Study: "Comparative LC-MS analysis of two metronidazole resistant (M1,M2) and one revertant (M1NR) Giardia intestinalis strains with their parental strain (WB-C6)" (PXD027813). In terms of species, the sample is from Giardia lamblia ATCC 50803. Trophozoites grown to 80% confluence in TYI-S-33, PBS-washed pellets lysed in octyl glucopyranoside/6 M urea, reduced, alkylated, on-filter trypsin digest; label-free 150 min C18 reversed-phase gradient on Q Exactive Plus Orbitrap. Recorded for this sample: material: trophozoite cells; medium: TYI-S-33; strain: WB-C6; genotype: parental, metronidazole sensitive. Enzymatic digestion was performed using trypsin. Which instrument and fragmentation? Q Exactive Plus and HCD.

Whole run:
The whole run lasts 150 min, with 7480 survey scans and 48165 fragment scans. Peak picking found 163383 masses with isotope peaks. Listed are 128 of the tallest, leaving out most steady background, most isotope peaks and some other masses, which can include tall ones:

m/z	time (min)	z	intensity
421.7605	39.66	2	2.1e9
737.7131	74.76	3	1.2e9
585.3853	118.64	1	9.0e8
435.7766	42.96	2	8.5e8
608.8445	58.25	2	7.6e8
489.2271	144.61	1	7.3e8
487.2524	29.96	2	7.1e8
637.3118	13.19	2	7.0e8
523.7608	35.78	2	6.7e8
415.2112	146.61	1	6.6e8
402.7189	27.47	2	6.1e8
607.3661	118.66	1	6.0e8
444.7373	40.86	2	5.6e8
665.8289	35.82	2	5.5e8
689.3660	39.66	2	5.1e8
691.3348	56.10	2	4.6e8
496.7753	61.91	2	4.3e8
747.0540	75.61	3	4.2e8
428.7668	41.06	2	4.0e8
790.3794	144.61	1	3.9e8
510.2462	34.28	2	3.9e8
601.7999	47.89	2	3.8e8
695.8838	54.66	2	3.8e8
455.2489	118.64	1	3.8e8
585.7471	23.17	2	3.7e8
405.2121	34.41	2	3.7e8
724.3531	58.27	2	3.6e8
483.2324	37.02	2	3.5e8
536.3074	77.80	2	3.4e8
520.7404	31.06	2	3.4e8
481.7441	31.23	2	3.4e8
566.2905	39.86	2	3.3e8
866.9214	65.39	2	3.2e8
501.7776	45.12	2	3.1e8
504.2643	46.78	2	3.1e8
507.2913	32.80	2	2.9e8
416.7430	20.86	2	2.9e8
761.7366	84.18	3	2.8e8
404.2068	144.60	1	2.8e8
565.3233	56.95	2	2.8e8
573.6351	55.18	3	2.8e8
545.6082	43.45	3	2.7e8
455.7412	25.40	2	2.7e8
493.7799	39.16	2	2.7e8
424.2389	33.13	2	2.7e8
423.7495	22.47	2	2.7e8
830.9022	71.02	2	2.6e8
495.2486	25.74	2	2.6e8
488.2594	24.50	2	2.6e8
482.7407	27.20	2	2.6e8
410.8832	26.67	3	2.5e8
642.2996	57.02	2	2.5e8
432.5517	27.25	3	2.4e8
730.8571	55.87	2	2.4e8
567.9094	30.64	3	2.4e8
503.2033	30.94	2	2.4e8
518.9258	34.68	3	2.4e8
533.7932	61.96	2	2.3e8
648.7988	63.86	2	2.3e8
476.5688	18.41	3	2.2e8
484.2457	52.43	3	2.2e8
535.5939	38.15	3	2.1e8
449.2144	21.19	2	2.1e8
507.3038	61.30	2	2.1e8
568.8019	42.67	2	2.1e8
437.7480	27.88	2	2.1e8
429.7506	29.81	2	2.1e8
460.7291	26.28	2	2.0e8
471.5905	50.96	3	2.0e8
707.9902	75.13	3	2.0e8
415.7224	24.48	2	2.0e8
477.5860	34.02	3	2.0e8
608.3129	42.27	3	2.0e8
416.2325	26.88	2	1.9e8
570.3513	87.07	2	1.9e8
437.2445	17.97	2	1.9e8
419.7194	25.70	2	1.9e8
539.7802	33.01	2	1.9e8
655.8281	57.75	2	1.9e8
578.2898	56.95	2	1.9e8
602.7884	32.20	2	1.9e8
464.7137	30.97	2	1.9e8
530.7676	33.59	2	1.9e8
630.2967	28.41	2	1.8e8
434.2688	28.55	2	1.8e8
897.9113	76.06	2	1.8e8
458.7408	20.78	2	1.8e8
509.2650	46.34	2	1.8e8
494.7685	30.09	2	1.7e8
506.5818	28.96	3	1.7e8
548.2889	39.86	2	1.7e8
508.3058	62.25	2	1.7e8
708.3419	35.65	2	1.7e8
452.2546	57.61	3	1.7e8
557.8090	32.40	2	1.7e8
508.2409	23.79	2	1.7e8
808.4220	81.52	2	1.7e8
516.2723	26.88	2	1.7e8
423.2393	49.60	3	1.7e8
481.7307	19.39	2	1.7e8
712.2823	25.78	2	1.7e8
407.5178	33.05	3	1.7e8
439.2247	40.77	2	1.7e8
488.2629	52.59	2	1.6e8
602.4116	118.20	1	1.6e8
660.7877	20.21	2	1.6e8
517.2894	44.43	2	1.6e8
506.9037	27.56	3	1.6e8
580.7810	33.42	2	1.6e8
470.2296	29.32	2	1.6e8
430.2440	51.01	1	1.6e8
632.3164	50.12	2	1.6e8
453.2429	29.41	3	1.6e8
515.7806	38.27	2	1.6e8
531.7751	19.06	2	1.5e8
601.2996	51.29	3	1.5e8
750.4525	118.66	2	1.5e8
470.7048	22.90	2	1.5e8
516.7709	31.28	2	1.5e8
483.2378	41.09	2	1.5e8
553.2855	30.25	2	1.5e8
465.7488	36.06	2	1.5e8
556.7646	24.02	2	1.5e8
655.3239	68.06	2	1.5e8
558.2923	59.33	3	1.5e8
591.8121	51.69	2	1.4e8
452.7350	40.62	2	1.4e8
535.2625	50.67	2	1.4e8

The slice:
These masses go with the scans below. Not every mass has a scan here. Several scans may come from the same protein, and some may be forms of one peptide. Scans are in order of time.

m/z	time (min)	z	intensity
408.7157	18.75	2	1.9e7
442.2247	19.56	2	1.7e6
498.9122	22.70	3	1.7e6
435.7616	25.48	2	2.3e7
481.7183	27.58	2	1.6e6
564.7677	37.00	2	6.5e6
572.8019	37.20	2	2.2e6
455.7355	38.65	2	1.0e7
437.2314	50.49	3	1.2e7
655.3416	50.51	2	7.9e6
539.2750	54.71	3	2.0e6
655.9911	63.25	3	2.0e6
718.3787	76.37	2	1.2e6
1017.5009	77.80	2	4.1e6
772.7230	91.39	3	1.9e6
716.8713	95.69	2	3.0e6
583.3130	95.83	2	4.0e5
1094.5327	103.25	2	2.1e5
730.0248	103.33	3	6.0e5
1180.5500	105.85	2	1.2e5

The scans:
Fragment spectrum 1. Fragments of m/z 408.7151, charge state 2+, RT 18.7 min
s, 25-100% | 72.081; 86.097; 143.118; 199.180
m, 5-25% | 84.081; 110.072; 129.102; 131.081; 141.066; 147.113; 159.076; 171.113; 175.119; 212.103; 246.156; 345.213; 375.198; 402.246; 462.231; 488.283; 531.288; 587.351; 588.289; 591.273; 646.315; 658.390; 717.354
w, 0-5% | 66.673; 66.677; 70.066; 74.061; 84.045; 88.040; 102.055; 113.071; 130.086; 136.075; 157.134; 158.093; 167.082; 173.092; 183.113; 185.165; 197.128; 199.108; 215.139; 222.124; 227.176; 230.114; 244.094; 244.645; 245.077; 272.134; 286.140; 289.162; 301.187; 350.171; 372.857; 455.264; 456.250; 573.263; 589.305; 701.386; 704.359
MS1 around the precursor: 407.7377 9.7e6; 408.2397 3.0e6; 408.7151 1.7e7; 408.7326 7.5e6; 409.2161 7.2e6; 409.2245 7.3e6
Best hit: VADELNR
Chance of being right: 99%
From: Alpha-10 giardin (GL50803_005649, A0A644F7T7)
Peak labels: 86.10 Imm-L/I, 72.08 Imm-V, 143.12 a2, 646.32 y5, 171.11 b2, 717.35 y6, 175.12 y1, 531.29 y4, 402.25 y3, 289.16 y2, 102.06 Imm-E, 245.08 int DE, 272.13 y2-NH3, 158.09 y1-NH3, 286.14 b3, 350.17 y6-H2O++, 88.04 Imm-D, 84.05 Imm-E-H2O
Another precursor seems to contribute: GTAVIEAR, 2+, precursor 408.73. Ions: 159.08 b2, 230.11 b3, 246.16 y2, 375.20 y3, 488.28 y4, 587.35 y5, 658.39 y6

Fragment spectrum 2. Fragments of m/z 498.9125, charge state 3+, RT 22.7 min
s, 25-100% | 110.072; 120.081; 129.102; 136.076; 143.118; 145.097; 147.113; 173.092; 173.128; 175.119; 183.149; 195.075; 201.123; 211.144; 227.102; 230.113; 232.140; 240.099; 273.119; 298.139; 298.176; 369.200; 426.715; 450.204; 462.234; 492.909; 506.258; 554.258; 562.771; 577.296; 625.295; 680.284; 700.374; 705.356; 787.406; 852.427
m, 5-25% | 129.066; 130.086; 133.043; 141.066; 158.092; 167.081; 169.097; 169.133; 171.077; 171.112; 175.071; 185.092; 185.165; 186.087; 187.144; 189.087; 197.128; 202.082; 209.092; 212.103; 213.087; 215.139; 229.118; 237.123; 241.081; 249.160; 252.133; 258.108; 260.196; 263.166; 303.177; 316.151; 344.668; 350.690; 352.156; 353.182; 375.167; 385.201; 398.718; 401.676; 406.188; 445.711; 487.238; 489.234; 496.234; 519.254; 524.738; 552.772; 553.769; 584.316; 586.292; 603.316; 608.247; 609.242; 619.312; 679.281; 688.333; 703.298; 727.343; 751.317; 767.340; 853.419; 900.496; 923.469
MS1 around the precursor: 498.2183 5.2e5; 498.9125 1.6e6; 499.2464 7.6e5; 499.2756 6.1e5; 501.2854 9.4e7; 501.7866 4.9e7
Best hit: QEISNAFQAHHGR
Chance of being right: 99%
From: Alpha-10 giardin (GL50803_005649, A0A644F7T7)
Peak labels: 120.08 Imm-F, 562.77 y10++, 577.30 y5, 110.07 Imm-H, 492.91 prec-H2O+++, 506.26 y4, 369.20 y3, 175.12 y1, 554.26 b5-H2O, 625.30 b6-H2O, 705.36 y6, 232.14 y2, 462.23 y8++, 240.10 b2-H2O, 230.11 a2, 273.12 int SNA, 852.43 y7, 426.72 y7++, 241.08 b2-NH3, 489.23 y4-NH3, 619.31 y11++, 258.11 b2, 353.18 y6++, 158.09 y1-NH3, 519.25 y9++, 553.77 y10-H2O++, 688.33 y6-NH3, 344.67 y6-NH3++

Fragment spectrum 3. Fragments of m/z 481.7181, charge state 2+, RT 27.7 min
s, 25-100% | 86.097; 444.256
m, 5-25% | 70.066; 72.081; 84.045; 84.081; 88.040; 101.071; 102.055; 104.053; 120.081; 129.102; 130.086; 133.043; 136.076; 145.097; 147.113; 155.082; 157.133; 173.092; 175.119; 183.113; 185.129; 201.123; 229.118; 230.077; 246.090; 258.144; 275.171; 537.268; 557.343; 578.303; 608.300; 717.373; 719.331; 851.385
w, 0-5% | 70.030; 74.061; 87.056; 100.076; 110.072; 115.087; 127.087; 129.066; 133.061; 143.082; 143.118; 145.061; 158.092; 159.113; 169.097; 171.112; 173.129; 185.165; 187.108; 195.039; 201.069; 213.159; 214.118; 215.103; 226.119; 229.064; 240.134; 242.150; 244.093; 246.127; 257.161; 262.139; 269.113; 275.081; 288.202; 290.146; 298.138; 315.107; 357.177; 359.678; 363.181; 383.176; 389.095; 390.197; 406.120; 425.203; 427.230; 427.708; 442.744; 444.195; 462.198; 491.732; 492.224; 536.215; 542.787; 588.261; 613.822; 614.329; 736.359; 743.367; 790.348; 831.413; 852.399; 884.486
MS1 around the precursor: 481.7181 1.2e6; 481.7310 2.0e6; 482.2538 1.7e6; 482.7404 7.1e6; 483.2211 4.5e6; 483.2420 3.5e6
Best hit: ATAMYYDK
Chance of being right: 90%
From: Alpha-10 giardin (GL50803_005649, A0A644F7T7)
Peak labels: 104.05 Imm-M, 129.10 y1-H2O, 147.11 y1, 145.10 a2, 84.08 Imm-K-NH3, 136.08 Imm-Y, 88.04 Imm-D, 173.09 b2, 130.09 y1-NH3, 155.08 b2-H2O, 74.06 Imm-T, 790.35 y6, 226.12 b3-H2O, 588.26 y4, 262.14 y2, 425.20 y3

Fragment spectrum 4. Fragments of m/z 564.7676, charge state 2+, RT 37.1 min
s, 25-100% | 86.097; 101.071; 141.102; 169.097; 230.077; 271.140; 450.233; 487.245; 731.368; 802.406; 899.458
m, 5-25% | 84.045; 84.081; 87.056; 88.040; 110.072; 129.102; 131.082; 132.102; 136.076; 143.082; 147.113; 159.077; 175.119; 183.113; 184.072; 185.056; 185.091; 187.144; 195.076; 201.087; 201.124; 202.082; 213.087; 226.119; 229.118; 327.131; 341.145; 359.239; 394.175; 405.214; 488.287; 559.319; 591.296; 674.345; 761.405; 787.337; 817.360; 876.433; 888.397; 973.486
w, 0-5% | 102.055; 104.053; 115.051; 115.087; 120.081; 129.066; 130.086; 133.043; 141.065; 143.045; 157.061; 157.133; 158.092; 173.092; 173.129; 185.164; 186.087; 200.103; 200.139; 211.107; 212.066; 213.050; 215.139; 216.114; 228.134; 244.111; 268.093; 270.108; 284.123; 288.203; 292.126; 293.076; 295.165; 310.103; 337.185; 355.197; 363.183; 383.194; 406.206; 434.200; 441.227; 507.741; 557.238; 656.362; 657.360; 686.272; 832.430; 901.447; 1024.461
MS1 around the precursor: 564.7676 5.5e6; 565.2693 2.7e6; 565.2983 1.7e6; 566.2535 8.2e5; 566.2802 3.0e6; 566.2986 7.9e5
Best hit: NDPAGDAEALR
Chance of being right: 99%
From: Alpha-10 giardin (GL50803_005649, A0A644F7T7)
Peak labels: 450.23 y9++, 731.37 y7, 899.46 y9, 802.41 y8, 86.10 Imm-L/I, 101.07 int AG-CO, 141.10 int PA-CO, 169.10 int PA, 230.08 b2, 202.08 a2, 559.32 y5, 175.12 y1, 88.04 Imm-D, 213.09 int DP, 341.15 int DPAG, 327.13 b3, 84.05 Imm-E-H2O, 185.09 int DP-CO, 674.35 y6, 359.24 y3, 488.29 y4, 87.06 a1, 201.09 int AE, 226.12 int PAG, 213.05 b2-NH3, 173.09 int AE-CO, 310.10 b3-NH3, 102.06 Imm-E, 212.07 b2-H2O, 129.07 int AG, 288.20 y2, 158.09 y1-NH3, 441.23 y9-H2O++, 284.12 int DPA, 507.74 y10++

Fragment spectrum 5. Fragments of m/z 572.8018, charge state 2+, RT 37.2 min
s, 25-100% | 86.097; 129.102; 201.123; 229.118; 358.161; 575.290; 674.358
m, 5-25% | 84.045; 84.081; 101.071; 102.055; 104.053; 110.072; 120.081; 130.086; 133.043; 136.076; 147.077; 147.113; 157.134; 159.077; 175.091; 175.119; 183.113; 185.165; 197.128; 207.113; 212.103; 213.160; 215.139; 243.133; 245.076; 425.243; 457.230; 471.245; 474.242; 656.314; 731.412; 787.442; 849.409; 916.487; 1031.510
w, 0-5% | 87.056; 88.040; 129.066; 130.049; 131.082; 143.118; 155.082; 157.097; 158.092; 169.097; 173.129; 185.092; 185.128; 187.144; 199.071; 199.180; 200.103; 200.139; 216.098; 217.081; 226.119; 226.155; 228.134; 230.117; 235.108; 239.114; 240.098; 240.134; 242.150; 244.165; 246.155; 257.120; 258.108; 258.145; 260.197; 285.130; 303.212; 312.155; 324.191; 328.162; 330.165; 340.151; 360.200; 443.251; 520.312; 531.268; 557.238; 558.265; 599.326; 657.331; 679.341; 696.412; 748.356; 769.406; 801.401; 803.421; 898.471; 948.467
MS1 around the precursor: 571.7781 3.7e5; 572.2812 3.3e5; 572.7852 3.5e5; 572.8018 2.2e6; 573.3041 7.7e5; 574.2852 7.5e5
Best hit: LDELVTNNAR
Chance of being right: 99%
From: Uncharacterized protein (GL50803_006617, A8BUM7)
Peak labels: 86.10 Imm-L/I, 575.29 y5, 674.36 y6, 229.12 b2, 358.16 b3, 201.12 a2, 787.44 y7, 916.49 y8, 175.12 y1, 102.06 Imm-E, 245.08 int DE, 84.05 Imm-E-H2O, 1031.51 y9, 474.24 y4, 471.25 b4, 215.14 int EL-CO, 243.13 int EL, 185.17 int LV-CO, 213.16 int LV, 457.23 int DELV, 443.25 a4, 87.06 Imm-N, 657.33 y6-NH3, 217.08 int DE-CO, 558.27 y5-NH3, 216.10 int TN, 360.20 y3, 246.16 y2, 88.04 Imm-D, 330.17 a3, 158.09 y1-NH3, 340.15 b3-H2O, 898.47 y8-H2O

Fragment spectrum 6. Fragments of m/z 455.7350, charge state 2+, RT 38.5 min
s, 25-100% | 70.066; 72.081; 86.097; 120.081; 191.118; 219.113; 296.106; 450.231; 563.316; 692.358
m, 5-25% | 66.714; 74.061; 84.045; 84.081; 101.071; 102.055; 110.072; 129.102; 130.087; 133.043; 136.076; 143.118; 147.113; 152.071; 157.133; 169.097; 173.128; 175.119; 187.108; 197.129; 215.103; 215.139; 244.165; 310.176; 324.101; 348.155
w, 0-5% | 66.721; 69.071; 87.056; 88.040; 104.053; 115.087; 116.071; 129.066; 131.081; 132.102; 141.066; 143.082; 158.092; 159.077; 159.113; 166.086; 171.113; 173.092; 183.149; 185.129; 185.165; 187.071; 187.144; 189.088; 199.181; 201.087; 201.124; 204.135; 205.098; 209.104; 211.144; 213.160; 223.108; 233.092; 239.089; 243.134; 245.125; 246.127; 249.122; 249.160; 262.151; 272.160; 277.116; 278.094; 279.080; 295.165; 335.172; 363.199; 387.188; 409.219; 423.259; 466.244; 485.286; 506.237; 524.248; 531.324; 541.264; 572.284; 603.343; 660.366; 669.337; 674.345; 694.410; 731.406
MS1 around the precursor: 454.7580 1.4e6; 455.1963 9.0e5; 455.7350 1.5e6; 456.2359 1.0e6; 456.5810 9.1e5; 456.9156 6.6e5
Best hit: AFEISTSR
Chance of being right: 99%
From: Alpha-10 giardin (GL50803_005649, A0A644F7T7)
Peak labels: 86.10 Imm-L/I, 191.12 a2, 120.08 Imm-F, 219.11 b2, 692.36 y6, 563.32 y5, 450.23 y4, 175.12 y1, 102.06 Imm-E, 74.06 Imm-T, 215.14 int EI-CO, 84.05 Imm-E-H2O, 348.16 b3, 173.13 int IS-CO, 201.12 int IS, 277.12 int FE, 674.35 y6-H2O, 363.20 y3, 158.09 y1-NH3, 249.12 int FE-CO, 243.13 int EI, 262.15 y2, 245.13 y2-NH3, 189.09 int ST

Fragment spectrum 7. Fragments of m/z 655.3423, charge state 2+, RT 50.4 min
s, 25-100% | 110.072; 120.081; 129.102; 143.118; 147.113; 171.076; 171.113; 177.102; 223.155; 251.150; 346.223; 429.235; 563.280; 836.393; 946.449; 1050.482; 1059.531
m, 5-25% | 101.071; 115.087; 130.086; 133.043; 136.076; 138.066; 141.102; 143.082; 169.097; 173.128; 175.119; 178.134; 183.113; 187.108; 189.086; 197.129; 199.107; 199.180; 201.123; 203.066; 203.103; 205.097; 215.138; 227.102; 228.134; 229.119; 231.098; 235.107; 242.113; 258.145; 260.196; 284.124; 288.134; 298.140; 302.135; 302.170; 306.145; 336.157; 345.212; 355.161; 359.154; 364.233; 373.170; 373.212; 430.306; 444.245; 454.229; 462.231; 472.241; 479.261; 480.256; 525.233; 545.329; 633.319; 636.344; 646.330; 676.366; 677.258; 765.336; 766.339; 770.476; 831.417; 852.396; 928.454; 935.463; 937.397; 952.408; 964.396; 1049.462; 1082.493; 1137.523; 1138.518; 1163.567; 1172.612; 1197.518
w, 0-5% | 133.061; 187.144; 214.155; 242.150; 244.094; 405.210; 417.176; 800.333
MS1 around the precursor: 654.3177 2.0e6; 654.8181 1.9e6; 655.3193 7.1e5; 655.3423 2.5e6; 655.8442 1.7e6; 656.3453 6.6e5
Best hit: HLIDGNDDGLLK
Chance of being right: 99%
From: Alpha-10 giardin (GL50803_005649, A0A644F7T7)
Peak labels: 251.15 b2, 129.10 y1-H2O, 110.07 Imm-H, 223.16 a2, 1059.53 y10, 147.11 y1, 1050.48 b10, 946.45 y9, 346.22 b3-H2O, 430.31 y4, 260.20 y2, 1172.61 y11, 831.42 y8, 130.09 y1-NH3, 937.40 b9, 646.33 prec-H2O++, 545.33 y5, 364.23 b3, 479.26 b4, 1163.57 b11

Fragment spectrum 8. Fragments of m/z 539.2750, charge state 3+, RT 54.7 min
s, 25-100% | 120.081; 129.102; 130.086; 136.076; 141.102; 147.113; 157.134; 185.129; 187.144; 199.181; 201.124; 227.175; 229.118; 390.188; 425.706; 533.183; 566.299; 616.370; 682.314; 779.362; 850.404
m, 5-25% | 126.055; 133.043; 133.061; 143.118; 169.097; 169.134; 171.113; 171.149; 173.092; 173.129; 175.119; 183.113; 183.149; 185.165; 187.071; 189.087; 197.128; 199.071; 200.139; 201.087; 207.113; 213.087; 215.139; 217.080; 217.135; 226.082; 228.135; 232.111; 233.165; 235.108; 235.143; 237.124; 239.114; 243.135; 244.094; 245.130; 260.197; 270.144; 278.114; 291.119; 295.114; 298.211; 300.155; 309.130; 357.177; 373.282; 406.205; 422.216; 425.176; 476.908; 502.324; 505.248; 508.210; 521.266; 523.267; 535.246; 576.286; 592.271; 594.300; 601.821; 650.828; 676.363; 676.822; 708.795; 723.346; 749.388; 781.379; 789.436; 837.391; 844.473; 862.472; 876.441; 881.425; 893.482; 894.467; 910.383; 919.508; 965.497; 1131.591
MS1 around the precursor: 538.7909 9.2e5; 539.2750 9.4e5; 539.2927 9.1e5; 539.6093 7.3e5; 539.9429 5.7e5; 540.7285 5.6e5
Best hit: GNHLTAENYNELLK
Chance of being right: 99%
From: Uncharacterized protein (GL50803_006617, A8BUM7)
Peak labels: 136.08 Imm-Y, 129.10 y1-H2O, 147.11 y1, 130.09 y1-NH3, 187.14 y3++, 616.37 y5, 309.13 b3, 260.20 y2, 422.22 b4, 893.48 y7, 594.30 b6, 576.29 b6-H2O, 523.27 b5, 723.35 b7, 373.28 y3, 876.44 y7-NH3, 357.18 int NEL, 505.25 b5-H2O, 502.32 y4, 837.39 b8, 291.12 b3-H2O

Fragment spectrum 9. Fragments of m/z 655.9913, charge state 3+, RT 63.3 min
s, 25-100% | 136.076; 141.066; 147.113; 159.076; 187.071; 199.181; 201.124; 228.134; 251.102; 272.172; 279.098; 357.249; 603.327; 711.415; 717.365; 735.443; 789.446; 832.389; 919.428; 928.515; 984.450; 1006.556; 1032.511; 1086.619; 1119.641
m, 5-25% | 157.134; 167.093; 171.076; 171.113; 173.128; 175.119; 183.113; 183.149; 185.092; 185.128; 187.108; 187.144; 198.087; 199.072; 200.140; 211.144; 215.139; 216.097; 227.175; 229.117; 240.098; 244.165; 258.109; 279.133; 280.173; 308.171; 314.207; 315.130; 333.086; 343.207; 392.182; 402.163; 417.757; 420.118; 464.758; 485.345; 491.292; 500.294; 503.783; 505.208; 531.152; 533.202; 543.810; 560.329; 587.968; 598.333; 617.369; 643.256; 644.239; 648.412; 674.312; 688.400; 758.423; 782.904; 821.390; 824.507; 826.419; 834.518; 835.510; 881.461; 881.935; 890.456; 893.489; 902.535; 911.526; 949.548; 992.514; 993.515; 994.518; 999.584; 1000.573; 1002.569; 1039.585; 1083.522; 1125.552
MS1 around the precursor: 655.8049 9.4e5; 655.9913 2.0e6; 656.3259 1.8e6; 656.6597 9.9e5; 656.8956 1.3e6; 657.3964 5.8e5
Best hit: GEQSGC[Carbamidomethyl]DIIGDVSYKPLK
Chance of being right: 99%
From: Uncharacterized protein (GL50803_006617, A8BUM7)
Peak labels: 1006.56 y9, 159.08 a2, 187.07 b2, 136.08 Imm-Y, 357.25 y3, 1119.64 y10, 735.44 y6, 147.11 y1, 826.42 y15++, 560.33 y10++, 420.12 int SGC[Carbamidomethyl]D, 333.09 int GC[Carbamidomethyl]D, 834.52 y7, 503.78 y9++, 782.90 y14++, 881.94 y16-NH3++, 315.13 b3, 485.35 y4, 949.55 y8, 890.46 y16++, 881.46 y16-H2O++, 648.41 y5, 417.76 y7++, 402.16 b4
Another precursor seems to contribute: IISPLTAGNVTVK, 2+, precursor 656.90. Ions: 227.18 b2, 314.21 b3, 688.40 y7, 789.45 y8, 902.54 y9, 999.58 y10, 1086.62 y11

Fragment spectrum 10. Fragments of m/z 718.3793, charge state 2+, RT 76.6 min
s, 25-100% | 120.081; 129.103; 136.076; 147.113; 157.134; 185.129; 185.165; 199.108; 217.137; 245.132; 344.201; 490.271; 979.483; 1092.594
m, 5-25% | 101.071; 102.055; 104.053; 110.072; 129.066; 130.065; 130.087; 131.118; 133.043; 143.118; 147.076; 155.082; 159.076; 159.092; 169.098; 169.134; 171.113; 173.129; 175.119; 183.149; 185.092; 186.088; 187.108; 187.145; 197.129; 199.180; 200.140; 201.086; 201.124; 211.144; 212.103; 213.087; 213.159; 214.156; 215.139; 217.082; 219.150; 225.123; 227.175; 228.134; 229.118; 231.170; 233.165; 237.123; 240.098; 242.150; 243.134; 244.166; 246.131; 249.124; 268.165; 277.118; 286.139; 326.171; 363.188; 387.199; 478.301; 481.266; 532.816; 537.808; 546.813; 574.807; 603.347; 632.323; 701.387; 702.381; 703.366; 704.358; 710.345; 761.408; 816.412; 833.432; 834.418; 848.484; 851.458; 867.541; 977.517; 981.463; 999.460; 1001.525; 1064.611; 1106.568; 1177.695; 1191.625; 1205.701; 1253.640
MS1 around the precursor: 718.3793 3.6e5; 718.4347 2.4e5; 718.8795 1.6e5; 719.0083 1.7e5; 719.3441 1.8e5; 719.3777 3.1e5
Best hit: MLVLYDGPEIASK
Chance of being right: 99%
From: Uncharacterized protein (GL50803_006617, A8BUM7)
Peak labels: 136.08 Imm-Y, 245.13 b2, 217.14 a2, 129.10 y1-H2O, 979.48 y9, 344.20 b3, 147.11 y1, 701.39 y7, 104.05 Imm-M, 816.41 y8, 102.06 Imm-E, 1191.63 y11, 130.09 y1-NH3

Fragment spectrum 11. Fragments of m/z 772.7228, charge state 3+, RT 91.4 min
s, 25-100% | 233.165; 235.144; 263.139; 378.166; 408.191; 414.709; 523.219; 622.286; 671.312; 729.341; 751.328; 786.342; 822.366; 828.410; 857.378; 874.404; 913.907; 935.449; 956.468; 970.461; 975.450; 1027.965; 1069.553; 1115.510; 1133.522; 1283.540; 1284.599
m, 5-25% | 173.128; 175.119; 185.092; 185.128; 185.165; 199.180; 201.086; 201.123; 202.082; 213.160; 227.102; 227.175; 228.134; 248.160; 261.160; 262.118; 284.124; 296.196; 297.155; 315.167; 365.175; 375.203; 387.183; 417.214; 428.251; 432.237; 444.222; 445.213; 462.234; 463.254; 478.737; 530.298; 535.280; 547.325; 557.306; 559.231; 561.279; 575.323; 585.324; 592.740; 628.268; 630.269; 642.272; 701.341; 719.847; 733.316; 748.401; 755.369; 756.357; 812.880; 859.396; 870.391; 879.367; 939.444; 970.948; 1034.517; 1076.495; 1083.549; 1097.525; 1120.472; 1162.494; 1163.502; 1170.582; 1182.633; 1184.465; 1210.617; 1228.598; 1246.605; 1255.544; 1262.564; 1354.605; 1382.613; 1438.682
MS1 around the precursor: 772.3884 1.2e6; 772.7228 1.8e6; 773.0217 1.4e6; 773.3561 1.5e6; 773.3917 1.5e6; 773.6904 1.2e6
Best hit: KADEDAVVQLLGTTTPDEWAR via the M+1 peak
Chance of being right: 99%
From: Alpha-10 giardin (GL50803_005649, A0A644F7T7)
Peak labels: 1133.52 y10, 956.47 b9, 729.34 b7, 857.38 y7-NH3, 1069.55 b10, 874.40 y7, 828.41 b8, 1115.51 y10-H2O, 975.45 y8, 414.71 b8++, 561.28 y4, 1076.50 y9, 478.74 b9++, 1246.61 y11, 535.28 b10++, 175.12 y1, 1228.60 y11-H2O, 387.18 y6++, 315.17 b3, 630.27 b6, 1182.63 b11, 939.44 b9-NH3, 432.24 y3, 297.16 b3-H2O, 559.23 b5, 365.18 b7++

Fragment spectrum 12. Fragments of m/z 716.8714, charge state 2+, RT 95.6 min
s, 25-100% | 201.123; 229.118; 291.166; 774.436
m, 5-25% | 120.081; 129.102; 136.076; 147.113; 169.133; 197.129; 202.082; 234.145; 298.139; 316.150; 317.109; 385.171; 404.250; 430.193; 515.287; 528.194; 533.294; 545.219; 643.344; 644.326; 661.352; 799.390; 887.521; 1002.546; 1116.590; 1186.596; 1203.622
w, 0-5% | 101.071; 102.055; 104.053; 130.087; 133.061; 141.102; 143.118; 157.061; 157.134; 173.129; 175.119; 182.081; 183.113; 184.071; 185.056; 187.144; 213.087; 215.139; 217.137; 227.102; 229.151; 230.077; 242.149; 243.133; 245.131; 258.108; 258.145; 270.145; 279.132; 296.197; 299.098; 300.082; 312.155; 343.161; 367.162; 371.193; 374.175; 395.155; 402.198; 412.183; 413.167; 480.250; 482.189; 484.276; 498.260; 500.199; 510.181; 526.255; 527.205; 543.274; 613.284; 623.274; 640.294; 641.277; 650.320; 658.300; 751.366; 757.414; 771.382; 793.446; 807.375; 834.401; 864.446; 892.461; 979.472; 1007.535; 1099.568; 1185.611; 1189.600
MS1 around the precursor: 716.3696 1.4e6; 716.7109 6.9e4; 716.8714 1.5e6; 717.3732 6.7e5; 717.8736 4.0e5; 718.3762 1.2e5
Best hit: DLSNDLLQELGSK via the M+1 peak
Chance of being right: 99%
From: Alpha-10 giardin (GL50803_005649, A0A644F7T7)
Peak labels: 201.12 a2, 774.44 y7, 229.12 b2, 291.17 y3, 661.35 y6, 1203.62 y11, 317.11 int SND, 533.29 y5, 887.52 y8, 404.25 y4, 1002.55 y9, 1116.59 y10, 644.33 y6-NH3, 147.11 y1, 129.10 y1-H2O, 316.15 b3, 202.08 int SN, 545.22 b5, 528.19 b5-NH3, 430.19 b4, 298.14 b3-H2O, 234.15 y2, 515.29 y5-H2O, 643.34 y6-H2O, 1186.60 y11-NH3, 413.17 b4-NH3, 343.16 int NDL, 101.07 Imm-Q, 130.09 y1-NH3, 412.18 b4-H2O, 371.19 int LQE, 230.08 int ND, 527.21 b5-H2O, 102.06 Imm-E, 242.15 int LQ, 258.11 int QE, 658.30 b6, 215.14 int EL-CO, 641.28 b6-NH3, 640.29 b6-H2O, 243.13 int EL, 299.10 int SND-H2O, 1099.57 y10-NH3, 402.20 a4, 757.41 y7-NH3, 771.38 b7, 258.15 int LGS, 1185.61 y11-H2O, 184.07 int SN-H2O, 484.28 int LLQE

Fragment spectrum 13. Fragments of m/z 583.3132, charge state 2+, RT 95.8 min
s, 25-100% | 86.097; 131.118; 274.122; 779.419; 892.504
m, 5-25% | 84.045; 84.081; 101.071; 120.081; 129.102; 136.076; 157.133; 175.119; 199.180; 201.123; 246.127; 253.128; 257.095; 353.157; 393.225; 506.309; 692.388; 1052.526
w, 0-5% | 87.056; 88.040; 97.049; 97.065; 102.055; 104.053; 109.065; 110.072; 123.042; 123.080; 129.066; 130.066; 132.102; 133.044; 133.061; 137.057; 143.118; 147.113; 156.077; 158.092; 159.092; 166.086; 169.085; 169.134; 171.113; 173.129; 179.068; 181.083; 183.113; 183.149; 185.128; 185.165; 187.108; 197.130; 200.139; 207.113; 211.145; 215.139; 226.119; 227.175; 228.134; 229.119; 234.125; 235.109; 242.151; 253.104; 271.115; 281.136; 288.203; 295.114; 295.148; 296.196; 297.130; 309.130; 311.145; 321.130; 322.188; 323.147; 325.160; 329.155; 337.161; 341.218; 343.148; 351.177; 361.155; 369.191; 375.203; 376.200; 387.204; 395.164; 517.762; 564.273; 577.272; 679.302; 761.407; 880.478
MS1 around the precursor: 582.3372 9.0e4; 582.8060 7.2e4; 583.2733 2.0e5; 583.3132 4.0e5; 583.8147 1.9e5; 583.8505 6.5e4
Best hit: LC[Carbamidomethyl]LSWIAFR
Chance of being right: 99%
From: Alpha-10 giardin (GL50803_005649, A0A644F7T7)
Peak labels: 86.10 Imm-L/I, 892.50 y7, 779.42 y6, 274.12 b2, 120.08 Imm-F, 246.13 a2, 692.39 y5, 175.12 y1, 506.31 y4, 393.23 y3, 201.12 int LS, 157.13 int IA-CO, 1052.53 y8, 185.13 int IA, 133.04 Imm-C(cam), 159.09 Imm-W, 387.20 b3, 322.19 y2, 183.11 int LS-H2O, 173.13 int LS-CO, 158.09 y1-NH3, 361.16 int C[Carbamidomethyl]LS, 376.20 y3-NH3, 517.76 y8-H2O++, 761.41 y6-H2O, 369.19 b3-H2O

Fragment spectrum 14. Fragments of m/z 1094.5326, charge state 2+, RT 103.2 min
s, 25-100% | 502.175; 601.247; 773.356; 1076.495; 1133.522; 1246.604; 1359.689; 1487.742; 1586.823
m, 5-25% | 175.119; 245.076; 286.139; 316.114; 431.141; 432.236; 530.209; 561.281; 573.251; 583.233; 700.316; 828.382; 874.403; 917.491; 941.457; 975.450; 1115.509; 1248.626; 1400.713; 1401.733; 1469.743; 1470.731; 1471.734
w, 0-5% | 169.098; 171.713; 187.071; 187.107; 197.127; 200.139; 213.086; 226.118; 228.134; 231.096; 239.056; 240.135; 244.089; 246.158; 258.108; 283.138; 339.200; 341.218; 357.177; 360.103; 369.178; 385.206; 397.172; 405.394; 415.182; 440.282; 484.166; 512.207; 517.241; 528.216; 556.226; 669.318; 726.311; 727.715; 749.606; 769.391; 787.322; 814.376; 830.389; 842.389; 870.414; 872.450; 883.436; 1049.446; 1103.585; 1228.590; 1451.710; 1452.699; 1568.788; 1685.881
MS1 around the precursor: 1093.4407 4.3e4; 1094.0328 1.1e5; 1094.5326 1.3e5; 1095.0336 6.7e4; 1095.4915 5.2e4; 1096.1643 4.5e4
Best hit: ADEDAVVQLLGTTTPDEWAR via the M+1 peak
Chance of being right: 99%
From: Alpha-10 giardin (GL50803_005649, A0A644F7T7)
Peak labels: 1133.52 y10, 1246.60 y11, 601.25 b6, 773.36 y6, 1586.82 y14, 1487.74 y13, 1076.50 y9, 1359.69 y12, 502.18 b5, 975.45 y8, 874.40 y7, 561.28 y4, 431.14 b4, 941.46 b9, 700.32 b7, 286.14 int DAV, 1471.73 y13-NH3 iso1, 1470.73 y13-NH3, 316.11 b3, 828.38 b8, 1115.51 y10-H2O, 175.12 y1, 573.25 a6, 432.24 y3, 583.23 b6-H2O, 1469.74 y13-H2O, 245.08 int DE, 1228.59 y11-H2O, 187.07 b2, 415.18 int EDAV, 1568.79 y14-H2O, 360.10 int DED, 228.13 int VQ, 484.17 b5-H2O, 1685.88 y15, 385.21 int DAVV, 341.22 int VQL, 200.14 int VQ-CO, 213.09 int PD, 246.16 y2

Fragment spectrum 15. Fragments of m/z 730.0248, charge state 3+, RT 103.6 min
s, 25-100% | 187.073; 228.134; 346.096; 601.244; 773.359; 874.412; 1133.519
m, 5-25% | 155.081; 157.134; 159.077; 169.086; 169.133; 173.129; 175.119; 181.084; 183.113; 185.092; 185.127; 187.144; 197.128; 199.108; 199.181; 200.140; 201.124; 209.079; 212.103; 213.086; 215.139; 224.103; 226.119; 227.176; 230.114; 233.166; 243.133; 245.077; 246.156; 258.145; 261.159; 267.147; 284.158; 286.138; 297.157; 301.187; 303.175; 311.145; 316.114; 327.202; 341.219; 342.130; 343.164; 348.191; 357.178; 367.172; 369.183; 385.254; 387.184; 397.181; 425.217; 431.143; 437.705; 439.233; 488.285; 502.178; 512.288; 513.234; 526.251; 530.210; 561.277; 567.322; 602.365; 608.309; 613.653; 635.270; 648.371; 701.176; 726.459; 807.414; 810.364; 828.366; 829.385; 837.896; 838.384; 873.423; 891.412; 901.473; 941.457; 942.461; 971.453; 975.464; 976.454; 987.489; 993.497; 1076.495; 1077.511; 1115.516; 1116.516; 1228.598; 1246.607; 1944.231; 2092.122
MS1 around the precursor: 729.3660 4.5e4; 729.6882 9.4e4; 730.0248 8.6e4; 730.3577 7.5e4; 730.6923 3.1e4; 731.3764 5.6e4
Best hit: ADEDAVVQLLGTTTPDEWAR via the M+1 peak
Chance of being right: 99%
From: Alpha-10 giardin (GL50803_005649, A0A644F7T7)
Peak labels: 773.36 y6, 1133.52 y10, 874.41 y7, 187.07 b2, 601.24 b6, 228.13 int VQ, 387.18 y6++, 341.22 int VQL, 561.28 y4, 502.18 b5, 159.08 a2, 199.18 int LL-CO, 1246.61 y11, 245.08 int DE, 200.14 int VQ-CO, 1116.52 y10-NH3, 175.12 y1, 1228.60 y11-H2O, 975.46 y8, 942.46 b9 iso1, 941.46 b9, 431.14 b4, 1115.52 y10-H2O, 316.11 b3, 213.09 int PD, 342.13 int PDE, 286.14 int DAV, 185.09 int PD-CO, 828.37 b8, 437.71 y7++, 810.36 b8-H2O, 246.16 y2, 227.18 int LL, 327.20 int VVQ, 1076.50 y9, 199.11 int TP

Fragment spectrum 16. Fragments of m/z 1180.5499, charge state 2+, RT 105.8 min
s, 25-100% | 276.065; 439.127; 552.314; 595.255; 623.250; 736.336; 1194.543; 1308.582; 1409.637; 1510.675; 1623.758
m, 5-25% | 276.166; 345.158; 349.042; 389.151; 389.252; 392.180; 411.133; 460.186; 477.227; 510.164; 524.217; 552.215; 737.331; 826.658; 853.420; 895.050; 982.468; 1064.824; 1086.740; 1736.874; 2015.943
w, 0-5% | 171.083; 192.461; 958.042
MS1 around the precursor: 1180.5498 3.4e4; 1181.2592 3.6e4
Best hit: AIC[Carbamidomethyl]DYILTTNPDEWDYITR via the M+1 peak
Chance of being right: 99%
From: Alpha-10 giardin (GL50803_005649, A0A644F7T7)
Peak labels: 1194.54 y9, 1510.68 y12, 1623.76 y13, 1409.64 y11, 1308.58 y10, 623.25 b5, 736.34 b6, 439.13 int C[Carbamidomethyl]DY, 552.31 y4, 595.26 a5, 276.07 int C[Carbamidomethyl]D, 1736.87 y14, 982.47 y7, 552.22 int IC[Carbamidomethyl]DY, 460.19 b4, 276.17 y2, 853.42 y6, 389.25 y3, 389.15 int IC[Carbamidomethyl]D, 392.18 int DYI, 345.16 b3

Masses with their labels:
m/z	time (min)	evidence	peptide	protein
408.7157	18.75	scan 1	VADELNR	Alpha-10 giardin (A0A644F7T7)
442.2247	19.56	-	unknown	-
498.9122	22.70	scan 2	QEISNAFQAHHGR	Alpha-10 giardin (A0A644F7T7)
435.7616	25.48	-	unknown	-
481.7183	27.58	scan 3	ATAMYYDK	Alpha-10 giardin (A0A644F7T7)
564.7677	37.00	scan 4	NDPAGDAEALR	Alpha-10 giardin (A0A644F7T7)
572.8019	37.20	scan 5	LDELVTNNAR	Uncharacterized protein (A8BUM7)
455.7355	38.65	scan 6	AFEISTSR	Alpha-10 giardin (A0A644F7T7)
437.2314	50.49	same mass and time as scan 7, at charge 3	HLIDGNDDGLLK	Alpha-10 giardin (A0A644F7T7)
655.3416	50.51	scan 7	HLIDGNDDGLLK	Alpha-10 giardin (A0A644F7T7)
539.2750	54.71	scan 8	GNHLTAENYNELLK	Uncharacterized protein (A8BUM7)
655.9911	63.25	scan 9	GEQSGC[Carbamidomethyl]DIIGDVSYKPLK	Uncharacterized protein (A8BUM7)
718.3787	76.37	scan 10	MLVLYDGPEIASK	Uncharacterized protein (A8BUM7)
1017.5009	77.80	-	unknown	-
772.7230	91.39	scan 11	KADEDAVVQLLGTTTPDEWAR via the M+1 peak	Alpha-10 giardin (A0A644F7T7)
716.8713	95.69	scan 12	DLSNDLLQELGSK via the M+1 peak	Alpha-10 giardin (A0A644F7T7)
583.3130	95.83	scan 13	LC[Carbamidomethyl]LSWIAFR	Alpha-10 giardin (A0A644F7T7)
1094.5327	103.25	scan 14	ADEDAVVQLLGTTTPDEWAR via the M+1 peak	Alpha-10 giardin (A0A644F7T7)
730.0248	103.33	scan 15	ADEDAVVQLLGTTTPDEWAR via the M+1 peak	Alpha-10 giardin (A0A644F7T7)
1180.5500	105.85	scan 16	AIC[Carbamidomethyl]DYILTTNPDEWDYITR via the M+1 peak	Alpha-10 giardin (A0A644F7T7)

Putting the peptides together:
- Scans 1, 2, 3, 4, 6, 7, 11, 12, 13, 14, 15 and 16: 11 peptides of Alpha-10 giardin (GL50803_005649, A0A644F7T7). These scans cover residues 7-25, 36-48, 94-112, 121-133, 139-147, 152-162, 169-189, 193-200 and 252-259 of its 296 residues.
- Scans 5, 8, 9 and 10: 4 peptides of Uncharacterized protein (GL50803_006617, A8BUM7). These scans cover residues 20-32, 77-90, 190-207 and 387-396 of its 562 residues.